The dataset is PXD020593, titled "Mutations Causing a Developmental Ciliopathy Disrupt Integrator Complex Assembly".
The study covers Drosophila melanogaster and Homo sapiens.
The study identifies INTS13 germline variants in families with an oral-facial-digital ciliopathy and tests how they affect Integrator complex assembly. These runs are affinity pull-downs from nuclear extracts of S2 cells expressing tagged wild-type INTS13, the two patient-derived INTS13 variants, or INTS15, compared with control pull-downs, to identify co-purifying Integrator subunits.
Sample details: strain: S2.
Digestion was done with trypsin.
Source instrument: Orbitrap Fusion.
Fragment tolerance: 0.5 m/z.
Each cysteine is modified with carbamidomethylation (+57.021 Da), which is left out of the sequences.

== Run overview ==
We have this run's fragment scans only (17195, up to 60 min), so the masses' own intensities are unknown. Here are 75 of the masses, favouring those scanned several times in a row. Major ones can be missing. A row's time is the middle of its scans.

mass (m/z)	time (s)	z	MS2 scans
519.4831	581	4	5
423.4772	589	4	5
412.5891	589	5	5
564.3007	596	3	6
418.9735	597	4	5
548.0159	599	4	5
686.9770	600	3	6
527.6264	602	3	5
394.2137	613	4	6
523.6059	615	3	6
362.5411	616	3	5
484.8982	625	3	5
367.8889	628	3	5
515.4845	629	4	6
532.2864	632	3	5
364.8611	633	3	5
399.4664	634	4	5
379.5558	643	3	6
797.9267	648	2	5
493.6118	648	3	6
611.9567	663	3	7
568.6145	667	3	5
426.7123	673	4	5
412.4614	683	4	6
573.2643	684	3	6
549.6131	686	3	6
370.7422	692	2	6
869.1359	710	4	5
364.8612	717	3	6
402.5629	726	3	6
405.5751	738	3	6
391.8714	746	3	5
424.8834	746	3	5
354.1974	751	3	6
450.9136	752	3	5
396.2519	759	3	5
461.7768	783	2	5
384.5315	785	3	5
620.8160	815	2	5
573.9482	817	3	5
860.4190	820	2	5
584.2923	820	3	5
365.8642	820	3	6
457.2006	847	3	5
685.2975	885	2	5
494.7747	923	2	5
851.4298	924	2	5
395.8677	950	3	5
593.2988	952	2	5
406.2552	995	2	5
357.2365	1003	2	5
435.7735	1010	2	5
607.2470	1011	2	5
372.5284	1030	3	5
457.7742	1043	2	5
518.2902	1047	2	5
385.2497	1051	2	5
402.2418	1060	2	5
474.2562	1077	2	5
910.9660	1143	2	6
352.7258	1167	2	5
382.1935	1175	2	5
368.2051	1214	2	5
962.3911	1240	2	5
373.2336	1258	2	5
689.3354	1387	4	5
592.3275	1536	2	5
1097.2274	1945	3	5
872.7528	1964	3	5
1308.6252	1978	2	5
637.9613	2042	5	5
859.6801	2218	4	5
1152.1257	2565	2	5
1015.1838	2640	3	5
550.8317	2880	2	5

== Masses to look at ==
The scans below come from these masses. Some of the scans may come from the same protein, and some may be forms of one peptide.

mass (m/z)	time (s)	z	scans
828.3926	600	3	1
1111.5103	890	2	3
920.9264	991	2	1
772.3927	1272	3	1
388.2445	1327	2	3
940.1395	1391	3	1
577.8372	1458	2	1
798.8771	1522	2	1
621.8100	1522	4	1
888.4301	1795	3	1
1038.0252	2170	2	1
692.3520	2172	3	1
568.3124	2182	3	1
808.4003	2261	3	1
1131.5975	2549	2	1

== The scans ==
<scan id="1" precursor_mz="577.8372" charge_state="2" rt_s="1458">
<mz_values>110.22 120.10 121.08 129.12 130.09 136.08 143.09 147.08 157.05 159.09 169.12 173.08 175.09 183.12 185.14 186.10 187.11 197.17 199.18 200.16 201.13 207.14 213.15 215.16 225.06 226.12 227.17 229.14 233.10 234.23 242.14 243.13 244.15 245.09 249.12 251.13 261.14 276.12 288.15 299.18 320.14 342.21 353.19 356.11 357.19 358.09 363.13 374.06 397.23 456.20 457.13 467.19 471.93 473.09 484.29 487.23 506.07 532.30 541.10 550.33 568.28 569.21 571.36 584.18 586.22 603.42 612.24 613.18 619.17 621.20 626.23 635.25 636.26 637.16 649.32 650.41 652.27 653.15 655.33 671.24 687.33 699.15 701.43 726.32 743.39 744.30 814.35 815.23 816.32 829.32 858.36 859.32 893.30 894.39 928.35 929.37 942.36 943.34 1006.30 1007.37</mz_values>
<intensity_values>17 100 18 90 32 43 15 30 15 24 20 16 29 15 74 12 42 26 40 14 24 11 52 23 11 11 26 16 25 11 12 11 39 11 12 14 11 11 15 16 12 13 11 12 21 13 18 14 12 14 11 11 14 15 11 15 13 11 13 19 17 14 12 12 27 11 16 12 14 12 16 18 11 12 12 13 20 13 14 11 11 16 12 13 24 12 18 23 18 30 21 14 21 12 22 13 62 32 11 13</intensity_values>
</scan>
Suggested sequence: VLLDEEVLPK - 0.99
Source protein: LD32453p (Q4QQB8)
Assigned peaks:
y1-H2O+: 129.12
y1+: 147.08
a2+: 185.14
b2+: 213.15
y2-H2O+: 226.12
y2+: 244.15
y3+: 357.19
y4+: 456.20
y8++: 471.93
y7+: 829.32
y8+: 942.36
y8+ M+1: 943.34

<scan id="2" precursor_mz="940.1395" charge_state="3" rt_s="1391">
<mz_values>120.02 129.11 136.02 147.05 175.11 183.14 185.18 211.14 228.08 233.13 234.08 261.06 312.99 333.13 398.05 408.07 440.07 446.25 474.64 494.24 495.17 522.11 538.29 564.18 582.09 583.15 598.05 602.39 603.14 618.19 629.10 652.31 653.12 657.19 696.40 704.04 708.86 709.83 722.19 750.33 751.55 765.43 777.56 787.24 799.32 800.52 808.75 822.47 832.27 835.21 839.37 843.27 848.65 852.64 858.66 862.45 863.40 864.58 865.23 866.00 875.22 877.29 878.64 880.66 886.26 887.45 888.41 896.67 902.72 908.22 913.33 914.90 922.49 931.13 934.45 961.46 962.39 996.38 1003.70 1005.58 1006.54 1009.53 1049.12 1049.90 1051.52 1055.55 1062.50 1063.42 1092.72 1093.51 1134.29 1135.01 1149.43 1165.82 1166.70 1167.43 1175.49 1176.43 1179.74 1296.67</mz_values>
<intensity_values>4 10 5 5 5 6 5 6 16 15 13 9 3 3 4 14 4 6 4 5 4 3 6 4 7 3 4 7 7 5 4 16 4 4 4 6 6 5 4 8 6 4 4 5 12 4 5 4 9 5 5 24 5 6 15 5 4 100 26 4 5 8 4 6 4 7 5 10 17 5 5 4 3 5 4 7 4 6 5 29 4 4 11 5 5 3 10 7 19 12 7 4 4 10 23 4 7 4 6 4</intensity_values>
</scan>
Suggested sequence: INPYM(+15.99)SSPCHVEVILTEKEELVSK - 0.99
Source protein: Large ribosomal subunit protein uL22 (RpL17, Q9W3W8)
Assigned peaks:
y1-H2O+: 129.11
imm(Y): 136.02
y1+: 147.05
b2+: 228.08
y3+: 333.13
y4+: 446.25
b6+: 722.19
y14-H2O++: 799.32
y7+ or y21+++: 832.27
y22+++: 864.58
y23+++: 902.72
y8+: 961.46
y8+ M+1: 962.39
y17++: 1005.58
y18++ or b18-H2O++: 1049.12
y9+: 1062.50
y9+ M+1: 1063.42
y19++: 1092.72
y20++: 1165.82

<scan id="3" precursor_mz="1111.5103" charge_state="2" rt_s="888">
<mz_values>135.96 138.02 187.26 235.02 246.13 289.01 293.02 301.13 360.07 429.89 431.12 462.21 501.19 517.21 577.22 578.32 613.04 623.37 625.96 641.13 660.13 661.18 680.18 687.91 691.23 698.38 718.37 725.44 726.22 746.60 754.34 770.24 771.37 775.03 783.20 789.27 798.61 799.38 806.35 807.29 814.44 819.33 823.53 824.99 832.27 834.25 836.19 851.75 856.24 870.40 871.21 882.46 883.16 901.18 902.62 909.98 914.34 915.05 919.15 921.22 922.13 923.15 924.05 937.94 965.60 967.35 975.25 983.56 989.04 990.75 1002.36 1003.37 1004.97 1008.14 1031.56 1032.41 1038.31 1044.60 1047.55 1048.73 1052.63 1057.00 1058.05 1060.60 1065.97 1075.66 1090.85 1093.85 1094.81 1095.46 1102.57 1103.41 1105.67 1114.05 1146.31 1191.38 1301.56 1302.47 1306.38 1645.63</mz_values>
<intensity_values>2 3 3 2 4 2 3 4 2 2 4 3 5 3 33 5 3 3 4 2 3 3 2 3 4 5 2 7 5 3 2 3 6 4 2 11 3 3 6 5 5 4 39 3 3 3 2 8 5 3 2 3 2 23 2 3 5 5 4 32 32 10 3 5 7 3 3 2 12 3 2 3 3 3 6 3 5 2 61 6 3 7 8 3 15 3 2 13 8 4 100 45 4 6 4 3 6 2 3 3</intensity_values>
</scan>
Suggested sequence: YEELRDDNRLEPDGCNVK - 0.99
Source protein: Large ribosomal subunit protein uL16 (RpL10, O61231)
Assigned peaks:
y2+: 246.13
b2+: 293.02
y3+: 360.07
b4-H2O+: 517.21
y5+: 577.22
y5+ M+1: 578.32
b5+: 691.23
y7-H2O+: 771.37
y7+ or b6-NH3+: 789.27
b6+: 806.35
b13++: 823.53
y15++: 901.18
b7+: 921.22
b16++: 989.04
p-H2O++: 1102.57
y11+: 1301.56
y11+ M+1: 1302.47
b13+: 1645.63

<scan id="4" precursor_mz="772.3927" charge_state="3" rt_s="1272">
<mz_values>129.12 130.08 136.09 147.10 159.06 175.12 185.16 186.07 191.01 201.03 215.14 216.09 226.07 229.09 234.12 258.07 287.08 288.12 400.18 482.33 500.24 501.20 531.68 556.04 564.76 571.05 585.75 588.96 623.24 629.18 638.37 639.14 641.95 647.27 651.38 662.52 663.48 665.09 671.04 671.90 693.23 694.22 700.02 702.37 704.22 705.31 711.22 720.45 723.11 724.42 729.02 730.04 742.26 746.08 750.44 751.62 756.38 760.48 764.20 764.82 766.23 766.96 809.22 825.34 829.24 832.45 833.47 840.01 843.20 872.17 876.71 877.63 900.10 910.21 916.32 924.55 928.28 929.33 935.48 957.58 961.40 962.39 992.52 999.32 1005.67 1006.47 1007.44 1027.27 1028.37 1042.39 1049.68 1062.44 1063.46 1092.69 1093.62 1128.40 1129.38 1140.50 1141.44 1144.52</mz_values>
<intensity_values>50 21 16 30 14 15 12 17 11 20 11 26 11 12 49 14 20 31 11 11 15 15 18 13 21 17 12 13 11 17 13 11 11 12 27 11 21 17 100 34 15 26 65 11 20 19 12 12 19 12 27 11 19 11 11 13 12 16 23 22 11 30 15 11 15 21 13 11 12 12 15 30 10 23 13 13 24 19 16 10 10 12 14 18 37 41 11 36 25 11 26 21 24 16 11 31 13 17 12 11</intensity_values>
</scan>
Relative to scan 2, this peptide measures about 503.24 Da lighter. Shared peaks include scan 2's y1+, y8+, y9+, y17++ and y19++.
Suggested sequence: MSSPCHVEVILTEKEELVSK - 0.99
Source protein: Large ribosomal subunit protein uL22 (RpL17, Q9W3W8)
Assigned peaks:
y1-H2O+: 129.12
y1+: 147.10
a2+: 191.01
b2-H2O+: 201.03
y2-H2O+: 216.09
y2+: 234.12
y5++ or b3-H2O+: 288.12
b7++: 400.18
y17+++: 671.04
y18+++ or b6+: 700.02
b13++: 742.26
y7+: 832.45
y7+ M+1: 833.47
b8+: 928.28
b16++: 935.48
y8+: 961.40
y17++: 1005.67
b9+: 1027.27
b9+ M+1: 1028.37
y9+: 1062.44
y19++: 1092.69
b10+: 1140.50
b10+ M+1: 1141.44

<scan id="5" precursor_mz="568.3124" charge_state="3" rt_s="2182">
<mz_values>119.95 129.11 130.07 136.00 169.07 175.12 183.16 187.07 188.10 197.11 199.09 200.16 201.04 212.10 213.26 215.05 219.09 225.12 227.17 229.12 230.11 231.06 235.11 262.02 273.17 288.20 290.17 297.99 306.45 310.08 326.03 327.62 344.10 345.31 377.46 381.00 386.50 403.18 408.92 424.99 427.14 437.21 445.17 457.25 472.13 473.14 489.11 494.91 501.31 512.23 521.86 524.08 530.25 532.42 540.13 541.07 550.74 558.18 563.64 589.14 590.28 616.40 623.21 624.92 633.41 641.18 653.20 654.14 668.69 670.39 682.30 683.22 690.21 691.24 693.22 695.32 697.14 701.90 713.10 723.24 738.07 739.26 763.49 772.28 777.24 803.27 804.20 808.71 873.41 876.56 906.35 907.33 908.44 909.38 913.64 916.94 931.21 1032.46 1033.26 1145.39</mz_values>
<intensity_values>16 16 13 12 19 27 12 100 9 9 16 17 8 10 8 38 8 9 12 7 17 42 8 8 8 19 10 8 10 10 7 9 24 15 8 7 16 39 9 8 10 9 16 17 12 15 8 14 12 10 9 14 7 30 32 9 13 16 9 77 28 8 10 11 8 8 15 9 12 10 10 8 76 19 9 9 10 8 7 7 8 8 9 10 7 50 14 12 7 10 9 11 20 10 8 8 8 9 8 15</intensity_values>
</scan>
Suggested sequence: TITEILTQLTGEIDR - 0.99
Source protein: Nuclear pore complex protein Nup88 (mbo, Q9GYU8)
Assigned peaks:
y1+: 175.12
a2+: 187.07
b2-H2O+: 197.11
b2+: 215.05
a3+: 288.20
y2+: 290.17
b3-H2O+: 297.99
y3+: 403.18
b4-H2O+: 427.14
b4+: 445.17
a5+: 530.25
b5-H2O+: 540.13
b5-H2O+ M+1: 541.07
b5+: 558.18
y5+: 589.14
y5+ M+1: 590.28
y6+: 690.21
y6+ M+1: 691.24
b7+: 772.28
y7+: 803.27
y7+ M+1: 804.20
y8+: 931.21
y9+: 1032.46
y10+: 1145.39

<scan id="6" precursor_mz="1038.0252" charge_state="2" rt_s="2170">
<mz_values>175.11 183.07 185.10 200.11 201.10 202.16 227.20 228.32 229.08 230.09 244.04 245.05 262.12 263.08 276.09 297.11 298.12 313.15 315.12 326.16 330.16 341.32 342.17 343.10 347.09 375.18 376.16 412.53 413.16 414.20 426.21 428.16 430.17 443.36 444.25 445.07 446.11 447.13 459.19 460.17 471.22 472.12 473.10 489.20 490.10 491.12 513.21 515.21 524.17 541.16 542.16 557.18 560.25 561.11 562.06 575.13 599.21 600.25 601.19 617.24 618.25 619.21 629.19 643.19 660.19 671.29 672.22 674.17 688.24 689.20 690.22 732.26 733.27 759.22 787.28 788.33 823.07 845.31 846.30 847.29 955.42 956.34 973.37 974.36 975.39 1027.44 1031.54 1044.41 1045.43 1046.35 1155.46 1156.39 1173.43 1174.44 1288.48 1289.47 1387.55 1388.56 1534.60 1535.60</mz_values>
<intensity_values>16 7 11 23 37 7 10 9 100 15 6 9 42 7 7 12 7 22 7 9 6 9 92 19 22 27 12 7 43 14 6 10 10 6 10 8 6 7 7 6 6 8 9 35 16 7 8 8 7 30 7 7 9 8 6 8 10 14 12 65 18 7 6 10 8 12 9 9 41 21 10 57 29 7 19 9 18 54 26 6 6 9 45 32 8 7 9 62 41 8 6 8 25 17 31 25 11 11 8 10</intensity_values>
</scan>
Suggested sequence: DLLAQFVDEAQLDQNISR - 0.99
Source protein: IP09819p (Dmel\CG15602, Q4QQ70)
Assigned peaks:
y1+: 175.11
a2+: 201.10
b2+: 229.08
y2-H2O+: 244.04
y2-NH3+: 245.05
y2+: 262.12
b3+: 342.17
y3+: 375.18
b4+: 413.16
b4+ M+1: 414.20
y4-H2O+: 471.22
y4-NH3+: 472.12
y4+: 489.20
a5+: 513.21
b5-NH3+: 524.17
b5+: 541.16
b5+ M+1: 542.16
y5-H2O+: 599.21
y5-NH3+: 600.25
y5+: 617.24
y5+ M+1: 618.25
a6+: 660.19
b6-NH3+: 671.29
b6+: 688.24
b6+ M+1: 689.20
y6+: 732.26
y6+ M+1: 733.27
b7+: 787.28
b7+ M+1: 788.33
y7+: 845.31
y7+ M+1: 846.30
y8-H2O+: 955.42
y8-NH3+: 956.34
y8+: 973.37
y8+ M+1: 974.36
y9-NH3+: 1027.44
b9+: 1031.54
y9+: 1044.41
y9+ M+1: 1045.43
y10-H2O+: 1155.46
y10+: 1173.43
y10+ M+1: 1174.44
y11+: 1288.48
y11+ M+1: 1289.47
y12+: 1387.55
y12+ M+1: 1388.56
y13+: 1534.60
y13+ M+1: 1535.60

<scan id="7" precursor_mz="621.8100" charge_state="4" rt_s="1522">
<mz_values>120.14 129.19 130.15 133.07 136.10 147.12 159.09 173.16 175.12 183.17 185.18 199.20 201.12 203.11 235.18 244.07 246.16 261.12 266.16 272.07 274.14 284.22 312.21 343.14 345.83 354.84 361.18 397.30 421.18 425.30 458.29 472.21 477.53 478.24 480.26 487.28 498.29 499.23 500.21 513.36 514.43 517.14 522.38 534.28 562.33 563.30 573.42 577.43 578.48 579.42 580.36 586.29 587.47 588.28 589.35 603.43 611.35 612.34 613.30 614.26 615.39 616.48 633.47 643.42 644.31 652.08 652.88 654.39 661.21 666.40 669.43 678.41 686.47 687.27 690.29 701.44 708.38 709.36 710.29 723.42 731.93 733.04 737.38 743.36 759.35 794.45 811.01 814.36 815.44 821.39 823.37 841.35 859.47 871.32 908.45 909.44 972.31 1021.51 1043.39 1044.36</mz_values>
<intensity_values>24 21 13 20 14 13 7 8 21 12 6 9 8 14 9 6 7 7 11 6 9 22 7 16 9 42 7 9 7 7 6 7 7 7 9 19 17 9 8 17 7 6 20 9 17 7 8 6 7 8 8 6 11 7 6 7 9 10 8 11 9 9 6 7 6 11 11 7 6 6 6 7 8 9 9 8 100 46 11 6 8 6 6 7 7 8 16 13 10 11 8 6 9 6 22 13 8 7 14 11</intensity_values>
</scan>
Suggested sequence: MAFQHQAGTAMECLSIPITLHK - 0.99
Source protein: GEO05053p1 (BcDNA:LD06317, Q9W0P4)
Assigned peaks:
imm(F): 120.14
y1+: 147.12
a2+: 175.12
y3++: 199.20
b2+: 203.11
y2-H2O+: 266.16
y2+: 284.22
y6++: 354.84
y3+: 397.30
b4+: 478.24
y4-H2O+: 480.26
y4+: 498.29
b10++: 522.38
y5+: 611.35
y6+: 708.38
y6+ M+1: 709.36
b6+: 743.36
b7+: 814.36
y7+: 821.39
y8+: 908.45
y8+ M+1: 909.44
b10+: 1043.39
b10+ M+1: 1044.36

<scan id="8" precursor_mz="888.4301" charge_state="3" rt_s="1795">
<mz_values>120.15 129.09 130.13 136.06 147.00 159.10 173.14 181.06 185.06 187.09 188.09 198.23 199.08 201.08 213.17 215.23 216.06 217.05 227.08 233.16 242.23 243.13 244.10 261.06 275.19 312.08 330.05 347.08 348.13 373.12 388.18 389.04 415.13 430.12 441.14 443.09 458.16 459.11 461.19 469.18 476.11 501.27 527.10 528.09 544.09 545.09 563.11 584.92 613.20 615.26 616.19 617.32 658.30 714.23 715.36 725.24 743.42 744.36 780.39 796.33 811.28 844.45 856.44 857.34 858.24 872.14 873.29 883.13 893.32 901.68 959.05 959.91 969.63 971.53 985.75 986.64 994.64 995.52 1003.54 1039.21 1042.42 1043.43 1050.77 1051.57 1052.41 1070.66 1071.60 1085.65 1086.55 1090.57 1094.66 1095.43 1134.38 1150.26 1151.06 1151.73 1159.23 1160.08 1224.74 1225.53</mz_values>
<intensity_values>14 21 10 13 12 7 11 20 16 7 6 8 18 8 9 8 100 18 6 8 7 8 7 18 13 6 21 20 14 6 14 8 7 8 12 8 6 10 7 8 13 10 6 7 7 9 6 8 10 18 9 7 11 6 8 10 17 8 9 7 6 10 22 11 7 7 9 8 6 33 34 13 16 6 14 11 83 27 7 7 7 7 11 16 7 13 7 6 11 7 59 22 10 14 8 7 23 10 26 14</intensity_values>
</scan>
Suggested sequence: SQMESIADNEEDDETLLQNILKK - 0.99
Source protein: IP09819p (Dmel\CG15602, Q4QQ70)
Assigned peaks:
y1-H2O+: 129.09
y1+: 147.00
b2+: 216.06
y2+: 275.19
b3-NH3+: 330.05
b3+: 347.08
y3+: 388.18
b4-H2O+: 458.16
b4-NH3+: 459.11
b4+: 476.11
y4+: 501.27
b5+: 563.11
y5+: 615.26
y5+ M+1: 616.19
y11++ or b6-H2O+: 658.30
y12++: 715.36
y6+: 743.42
y6+ M+1: 744.36
y13++: 780.39
y14++: 844.45
y7+: 856.44
y7+ M+1: 857.34
y15++: 901.68
y16++: 959.05
y8+: 969.63
y17++: 994.64
y9+: 1070.66
y9+ M+1: 1071.60
y19++: 1094.66
y20++: 1159.23
y21++: 1224.74

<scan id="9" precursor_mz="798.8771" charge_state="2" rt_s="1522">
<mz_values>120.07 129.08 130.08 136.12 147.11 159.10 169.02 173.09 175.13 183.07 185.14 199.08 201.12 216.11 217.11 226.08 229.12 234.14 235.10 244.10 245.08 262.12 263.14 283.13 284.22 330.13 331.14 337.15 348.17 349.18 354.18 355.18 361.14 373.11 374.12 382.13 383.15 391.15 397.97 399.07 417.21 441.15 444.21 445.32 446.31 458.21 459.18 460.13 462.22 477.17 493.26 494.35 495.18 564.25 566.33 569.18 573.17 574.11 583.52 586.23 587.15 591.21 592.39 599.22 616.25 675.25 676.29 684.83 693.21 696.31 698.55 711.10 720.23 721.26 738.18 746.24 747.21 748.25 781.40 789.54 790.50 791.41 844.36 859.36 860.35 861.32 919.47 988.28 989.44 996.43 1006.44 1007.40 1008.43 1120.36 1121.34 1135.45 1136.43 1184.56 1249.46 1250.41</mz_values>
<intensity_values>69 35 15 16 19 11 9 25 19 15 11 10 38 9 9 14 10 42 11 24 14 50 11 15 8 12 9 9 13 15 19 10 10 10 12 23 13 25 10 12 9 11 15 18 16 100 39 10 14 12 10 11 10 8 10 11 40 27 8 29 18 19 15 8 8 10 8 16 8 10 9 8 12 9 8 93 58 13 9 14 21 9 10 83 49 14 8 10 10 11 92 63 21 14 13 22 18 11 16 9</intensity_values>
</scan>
Suggested sequence: EAFNEFLCQPVSR - 0.99
Source protein: FI23980p1 (Gpkow, Q9VES0)
Assigned peaks:
imm(F): 120.07
a2+: 173.09
y1+: 175.13
b2-H2O+: 183.07
b2+: 201.12
y2-H2O+: 244.10
y2+: 262.12
b3-H2O+: 330.13
b3+: 348.17
y3+: 361.14
y4-NH3+: 441.15
b4-H2O+: 444.21
y4+: 458.21
y4+ M+1: 459.18
b4+: 462.22
b5-H2O+: 573.17
y5+: 586.23
b5+: 591.21
y10-H2O++: 616.25
b6-H2O+: 720.23
b6+: 738.18
y6+: 746.24
y6+ M+1: 747.21
y7+: 859.36
y7+ M+1: 860.35
y8-NH3+: 989.44
y8+: 1006.44
y8+ M+1: 1007.40
y9+: 1135.45
y9+ M+1: 1136.43
y10+: 1249.46
y10+ M+1: 1250.41

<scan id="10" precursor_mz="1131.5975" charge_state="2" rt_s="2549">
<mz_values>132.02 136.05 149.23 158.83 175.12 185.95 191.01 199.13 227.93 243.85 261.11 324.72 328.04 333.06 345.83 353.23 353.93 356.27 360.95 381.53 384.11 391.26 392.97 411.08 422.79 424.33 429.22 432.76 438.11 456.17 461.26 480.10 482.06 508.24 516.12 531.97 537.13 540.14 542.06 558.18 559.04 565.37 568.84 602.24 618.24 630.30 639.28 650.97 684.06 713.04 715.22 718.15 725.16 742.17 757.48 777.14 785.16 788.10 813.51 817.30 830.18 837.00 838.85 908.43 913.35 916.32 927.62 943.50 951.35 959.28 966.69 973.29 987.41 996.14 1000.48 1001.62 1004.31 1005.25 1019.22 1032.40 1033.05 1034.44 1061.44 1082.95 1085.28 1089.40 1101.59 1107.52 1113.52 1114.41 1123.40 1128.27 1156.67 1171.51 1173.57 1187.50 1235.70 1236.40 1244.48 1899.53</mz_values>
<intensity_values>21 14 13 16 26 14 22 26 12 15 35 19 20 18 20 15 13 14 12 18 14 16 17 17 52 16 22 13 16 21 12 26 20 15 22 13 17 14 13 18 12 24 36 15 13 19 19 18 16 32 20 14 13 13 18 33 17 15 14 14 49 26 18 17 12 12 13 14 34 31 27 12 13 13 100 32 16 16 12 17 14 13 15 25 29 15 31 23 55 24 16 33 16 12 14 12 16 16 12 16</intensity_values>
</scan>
Suggested sequence: SNILDSICFVLGISNLQNVR - 0.90
Source protein: LD32453p (Q4QQB8)
Assigned peaks:
y1+: 175.12
b4-NH3+: 411.08
y4+: 516.12
a6+: 602.24
b6+: 630.30
a7+: 715.22
b7-H2O+ or y6-H2O+: 725.16
y7+: 830.18
y8+: 943.50
y9+: 1000.48
y9+ M+1: 1001.62
b9-H2O+: 1032.40
y10+: 1113.52
y10+ M+1: 1114.41
b11-H2O+: 1244.48

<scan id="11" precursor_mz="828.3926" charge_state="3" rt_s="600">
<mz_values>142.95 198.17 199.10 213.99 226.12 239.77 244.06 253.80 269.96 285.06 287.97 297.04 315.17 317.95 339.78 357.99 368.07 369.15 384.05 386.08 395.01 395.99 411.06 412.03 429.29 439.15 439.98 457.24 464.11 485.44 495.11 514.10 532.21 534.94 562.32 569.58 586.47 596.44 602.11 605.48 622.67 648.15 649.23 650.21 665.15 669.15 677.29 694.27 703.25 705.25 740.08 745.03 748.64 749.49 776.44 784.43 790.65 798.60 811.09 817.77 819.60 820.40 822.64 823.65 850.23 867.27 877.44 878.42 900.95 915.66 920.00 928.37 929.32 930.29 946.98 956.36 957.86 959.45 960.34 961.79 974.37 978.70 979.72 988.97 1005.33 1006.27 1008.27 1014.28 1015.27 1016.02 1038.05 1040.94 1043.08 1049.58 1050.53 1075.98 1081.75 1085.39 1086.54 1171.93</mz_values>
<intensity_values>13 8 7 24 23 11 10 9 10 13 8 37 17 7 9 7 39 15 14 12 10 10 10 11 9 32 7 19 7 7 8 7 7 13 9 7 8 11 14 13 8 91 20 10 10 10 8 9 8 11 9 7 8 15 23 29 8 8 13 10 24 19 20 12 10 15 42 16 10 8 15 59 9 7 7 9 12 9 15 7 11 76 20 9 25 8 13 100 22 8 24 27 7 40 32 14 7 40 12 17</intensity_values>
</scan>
Suggested sequence: AAATAAATTDAASGNSNSSSKPSTSTR - 0.99
Source protein: SD06302p (shn, Q8MQL7)
Assigned peaks:
b2+: 142.95
b3+: 213.99
b4-H2O+: 297.04
b4+: 315.17
b5-H2O+: 368.07
b5+: 386.08
b6-H2O+: 439.15
b6-H2O+ M+1: 439.98
b6+: 457.24
y4+: 464.11
y6+: 648.15
y6+ M+1: 649.23
y13++: 677.29
y14++: 705.25
y7+: 776.44
y16++: 784.43
b19++ or y17-H2O++: 811.09
p-H2O+++: 822.64
y18++: 877.44
y19++: 928.37
y20++: 978.70
y21++: 1014.28
y22++: 1049.58
y23++: 1085.39

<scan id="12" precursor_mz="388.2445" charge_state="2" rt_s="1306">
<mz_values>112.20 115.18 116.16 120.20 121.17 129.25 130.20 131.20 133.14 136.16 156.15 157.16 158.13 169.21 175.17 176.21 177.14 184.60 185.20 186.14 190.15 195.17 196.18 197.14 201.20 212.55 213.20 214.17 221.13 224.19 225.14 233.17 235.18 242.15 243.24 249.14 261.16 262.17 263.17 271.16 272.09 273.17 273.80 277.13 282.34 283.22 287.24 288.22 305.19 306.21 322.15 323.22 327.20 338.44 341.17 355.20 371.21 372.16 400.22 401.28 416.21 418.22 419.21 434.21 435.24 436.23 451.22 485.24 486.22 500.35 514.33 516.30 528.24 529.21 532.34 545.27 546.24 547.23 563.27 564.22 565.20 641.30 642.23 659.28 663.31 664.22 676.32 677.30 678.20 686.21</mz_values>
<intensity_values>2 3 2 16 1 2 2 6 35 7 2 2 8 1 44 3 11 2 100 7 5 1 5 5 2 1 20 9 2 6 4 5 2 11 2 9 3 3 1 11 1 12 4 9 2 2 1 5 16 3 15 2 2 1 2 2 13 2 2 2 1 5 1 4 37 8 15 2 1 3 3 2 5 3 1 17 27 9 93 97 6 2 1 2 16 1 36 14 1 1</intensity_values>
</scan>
Suggested sequence: LAVGFIR - 0.25
Source protein: Tropomodulin, isoform N (tmod, A0A0B4K6N4), if the peptide is right
Assigned peaks:
imm(F): 120.20
y1-NH3+: 158.13
y1+: 175.17
b2+: 185.20
y2-NH3+: 271.16
y2+: 288.22
b4+: 341.17
y3+: 435.24
y3+ M+1: 436.23

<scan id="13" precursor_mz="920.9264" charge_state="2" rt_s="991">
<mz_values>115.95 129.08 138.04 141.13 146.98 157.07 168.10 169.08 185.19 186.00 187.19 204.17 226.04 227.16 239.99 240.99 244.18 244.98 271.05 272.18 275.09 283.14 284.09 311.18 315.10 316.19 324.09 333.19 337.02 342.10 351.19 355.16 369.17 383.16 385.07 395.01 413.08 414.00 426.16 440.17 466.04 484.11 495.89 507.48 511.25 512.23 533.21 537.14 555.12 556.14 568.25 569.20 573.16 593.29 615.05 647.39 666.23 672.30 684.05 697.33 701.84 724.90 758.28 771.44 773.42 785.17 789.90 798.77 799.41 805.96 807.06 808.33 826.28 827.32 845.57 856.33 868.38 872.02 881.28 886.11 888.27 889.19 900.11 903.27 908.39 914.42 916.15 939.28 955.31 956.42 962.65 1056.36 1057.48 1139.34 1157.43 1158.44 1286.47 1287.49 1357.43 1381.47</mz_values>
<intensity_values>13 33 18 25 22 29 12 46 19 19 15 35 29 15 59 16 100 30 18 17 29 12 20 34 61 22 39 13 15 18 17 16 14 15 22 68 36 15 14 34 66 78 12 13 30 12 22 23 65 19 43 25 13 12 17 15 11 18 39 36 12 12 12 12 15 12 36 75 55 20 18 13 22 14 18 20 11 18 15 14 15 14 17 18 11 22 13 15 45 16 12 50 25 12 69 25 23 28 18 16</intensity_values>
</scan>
Suggested sequence: EDPAAAETTEEEGPVAPK - 0.99
Source protein: NuA4 complex subunit EAF3 homolog (MRG15, Q9Y0I1)
Assigned peaks:
y1-H2O+: 129.08
y1+: 146.98
y2-H2O+: 226.04
y2+: 244.18
b2+: 244.98
y3+: 315.10
b3-H2O+: 324.09
b3+: 342.10
a4+: 385.07
b4-H2O+: 395.01
b4+: 413.08
b5-H2O+: 466.04
b5+: 484.11
y5+: 511.25
y5+ M+1: 512.23
b6-H2O+: 537.14
b6+: 555.12
b6+ M+1: 556.14
y6+: 568.25
b7-H2O+: 666.23
b7+: 684.05
y7+: 697.33
b8+: 785.17
y16++: 798.77
y8-H2O+: 808.33
y8+: 826.28
y8+ M+1: 827.32
y17++: 856.33
y9+: 955.31
y9+ M+1: 956.42
y10+: 1056.36
y10+ M+1: 1057.48
y11+: 1157.43
y11+ M+1: 1158.44
y12+: 1286.47
y13+: 1357.43

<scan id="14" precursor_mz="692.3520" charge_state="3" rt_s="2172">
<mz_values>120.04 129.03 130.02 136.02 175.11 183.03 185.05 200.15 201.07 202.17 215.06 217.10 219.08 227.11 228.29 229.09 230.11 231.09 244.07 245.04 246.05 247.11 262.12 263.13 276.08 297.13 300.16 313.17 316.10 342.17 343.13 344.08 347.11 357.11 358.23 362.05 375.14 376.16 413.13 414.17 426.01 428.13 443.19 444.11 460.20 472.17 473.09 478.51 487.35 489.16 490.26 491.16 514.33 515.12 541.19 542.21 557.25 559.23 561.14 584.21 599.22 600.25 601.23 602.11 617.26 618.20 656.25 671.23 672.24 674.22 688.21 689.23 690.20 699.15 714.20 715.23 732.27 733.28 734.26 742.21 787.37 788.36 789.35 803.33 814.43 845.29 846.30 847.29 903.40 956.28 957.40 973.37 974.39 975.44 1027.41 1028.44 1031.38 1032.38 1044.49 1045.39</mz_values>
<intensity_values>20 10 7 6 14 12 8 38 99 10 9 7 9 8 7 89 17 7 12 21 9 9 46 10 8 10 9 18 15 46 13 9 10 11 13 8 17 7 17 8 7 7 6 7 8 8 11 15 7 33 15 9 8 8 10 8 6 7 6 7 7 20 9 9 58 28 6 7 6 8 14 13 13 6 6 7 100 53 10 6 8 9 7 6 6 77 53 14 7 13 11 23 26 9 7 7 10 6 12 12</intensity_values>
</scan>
The same neutral mass as scan 6, in a different charge state and at about the same time. Recurring here: that scan's y2+, y3+, y4+, y5+, y6+, y7+, y8+ and y9+.
Suggested sequence: DLLAQFVDEAQLDQNISR - 0.99
Source protein: IP09819p (Dmel\CG15602, Q4QQ70)
Assigned peaks:
imm(F): 120.04
y1+: 175.11
a2+: 201.07
b2+: 229.09
y2-H2O+: 244.07
y2-NH3+ or y4++: 245.04
y2+: 262.12
b3+: 342.17
y3-H2O+: 357.11
y3+: 375.14
b4+: 413.13
y4-NH3+: 472.17
y8++: 487.35
y4+: 489.16
y4+ M+1: 490.26
b5+: 541.19
y5-H2O+: 599.22
y5-NH3+: 600.25
y5-NH3+ M+1: 601.23
y5+: 617.26
y5+ M+1: 618.20
b6-NH3+: 671.23
b6+: 688.21
y6-H2O+: 714.20
y6-NH3+: 715.23
y6+: 732.27
y6+ M+1: 733.28
b7+: 787.37
y7+: 845.29
y7+ M+1: 846.30
y8+: 973.37
y9-NH3+: 1027.41
b9+: 1031.38
b9+ M+1: 1032.38
y9+: 1044.49

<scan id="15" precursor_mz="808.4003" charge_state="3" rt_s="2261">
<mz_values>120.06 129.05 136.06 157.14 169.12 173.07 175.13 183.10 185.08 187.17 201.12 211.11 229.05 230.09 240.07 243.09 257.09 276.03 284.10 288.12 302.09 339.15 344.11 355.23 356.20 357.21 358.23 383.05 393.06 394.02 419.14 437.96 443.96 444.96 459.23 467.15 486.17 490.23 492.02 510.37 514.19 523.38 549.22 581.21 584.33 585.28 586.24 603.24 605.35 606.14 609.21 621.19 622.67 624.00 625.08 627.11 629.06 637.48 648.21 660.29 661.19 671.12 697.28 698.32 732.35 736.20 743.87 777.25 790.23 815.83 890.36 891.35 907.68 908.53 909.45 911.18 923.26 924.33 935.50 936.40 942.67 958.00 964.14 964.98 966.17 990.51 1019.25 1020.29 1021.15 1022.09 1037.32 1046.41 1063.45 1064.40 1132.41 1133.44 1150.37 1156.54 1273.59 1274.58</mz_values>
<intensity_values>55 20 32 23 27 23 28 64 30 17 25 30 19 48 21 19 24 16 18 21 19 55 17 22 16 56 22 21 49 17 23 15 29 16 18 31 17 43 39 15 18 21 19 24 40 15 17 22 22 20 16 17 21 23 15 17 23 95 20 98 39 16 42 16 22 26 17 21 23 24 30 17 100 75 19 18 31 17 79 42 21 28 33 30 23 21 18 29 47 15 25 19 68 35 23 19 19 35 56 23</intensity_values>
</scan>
Suggested sequence: EATLDDYDNIPIQQFGLAMLR - 0.99
Source protein: FI23980p1 (Gpkow, Q9VES0)
Assigned peaks:
imm(F): 120.06
imm(Y): 136.06
a2+: 173.07
y1+: 175.13
y2+: 288.12
b3+: 302.09
y3+: 419.14
y4+: 490.23
y5-NH3+: 586.24
y5+: 603.24
y11++: 637.48
y6+: 660.29
y6+ M+1: 661.19
b7-H2O+: 790.23
y15++: 890.36
b8+: 923.26
b8+ M+1: 924.33
y8+: 935.50
y8+ M+1: 936.40
b9-NH3+: 1020.29
b9+: 1037.32
y9+: 1063.45
y9+ M+1: 1064.40
b10-H2O+: 1132.41
b10-H2O+ M+1: 1133.44
b10+: 1150.37
y11+: 1273.59
y11+ M+1: 1274.58

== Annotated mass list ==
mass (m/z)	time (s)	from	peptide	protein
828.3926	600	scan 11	AAATAAATTDAASGNSNSSSKPSTSTR	shn
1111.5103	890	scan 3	YEELRDDNRLEPDGCNVK	RpL10
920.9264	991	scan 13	EDPAAAETTEEEGPVAPK	MRG15
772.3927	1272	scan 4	MSSPCHVEVILTEKEELVSK	RpL17
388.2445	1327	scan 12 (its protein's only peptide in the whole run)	LAVGFIR (only a guess)	tmod, if the peptide is right (rests on one peptide)
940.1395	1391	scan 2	INPYM(+15.99)SSPCHVEVILTEKEELVSK	RpL17
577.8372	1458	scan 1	VLLDEEVLPK	LD32453p (Q4QQB8)
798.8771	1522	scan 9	EAFNEFLCQPVSR	Gpkow
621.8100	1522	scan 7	MAFQHQAGTAMECLSIPITLHK	GEO05053p1 (Q9W0P4)
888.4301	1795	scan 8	SQMESIADNEEDDETLLQNILKK	IP09819p (Q4QQ70)
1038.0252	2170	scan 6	DLLAQFVDEAQLDQNISR	IP09819p (Q4QQ70)
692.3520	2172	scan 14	DLLAQFVDEAQLDQNISR	IP09819p (Q4QQ70)
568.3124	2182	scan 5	TITEILTQLTGEIDR	mbo
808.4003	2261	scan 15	EATLDDYDNIPIQQFGLAMLR	Gpkow
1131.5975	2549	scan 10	SNILDSICFVLGISNLQNVR	LD32453p (Q4QQB8)

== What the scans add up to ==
- Scans 1 and 10: 2 peptides of LD32453p (Q4QQB8). These scans cover residues 50-69 and 208-217 of its 1190 residues.
- Scans 2 and 4: 2 peptides of Large ribosomal subunit protein uL22 (RpL17, Q9W3W8). These scans cover residues 136-159 of its 186 residues.
- Scans 6, 8 and 14: 2 peptides of IP09819p (Dmel\CG15602, Q4QQ70). These scans cover residues 188-205 and 235-257 of its 342 residues.
- Scans 9 and 15: 2 peptides of FI23980p1 (Gpkow, Q9VES0). These scans cover residues 150-170 and 264-276 of its 543 residues.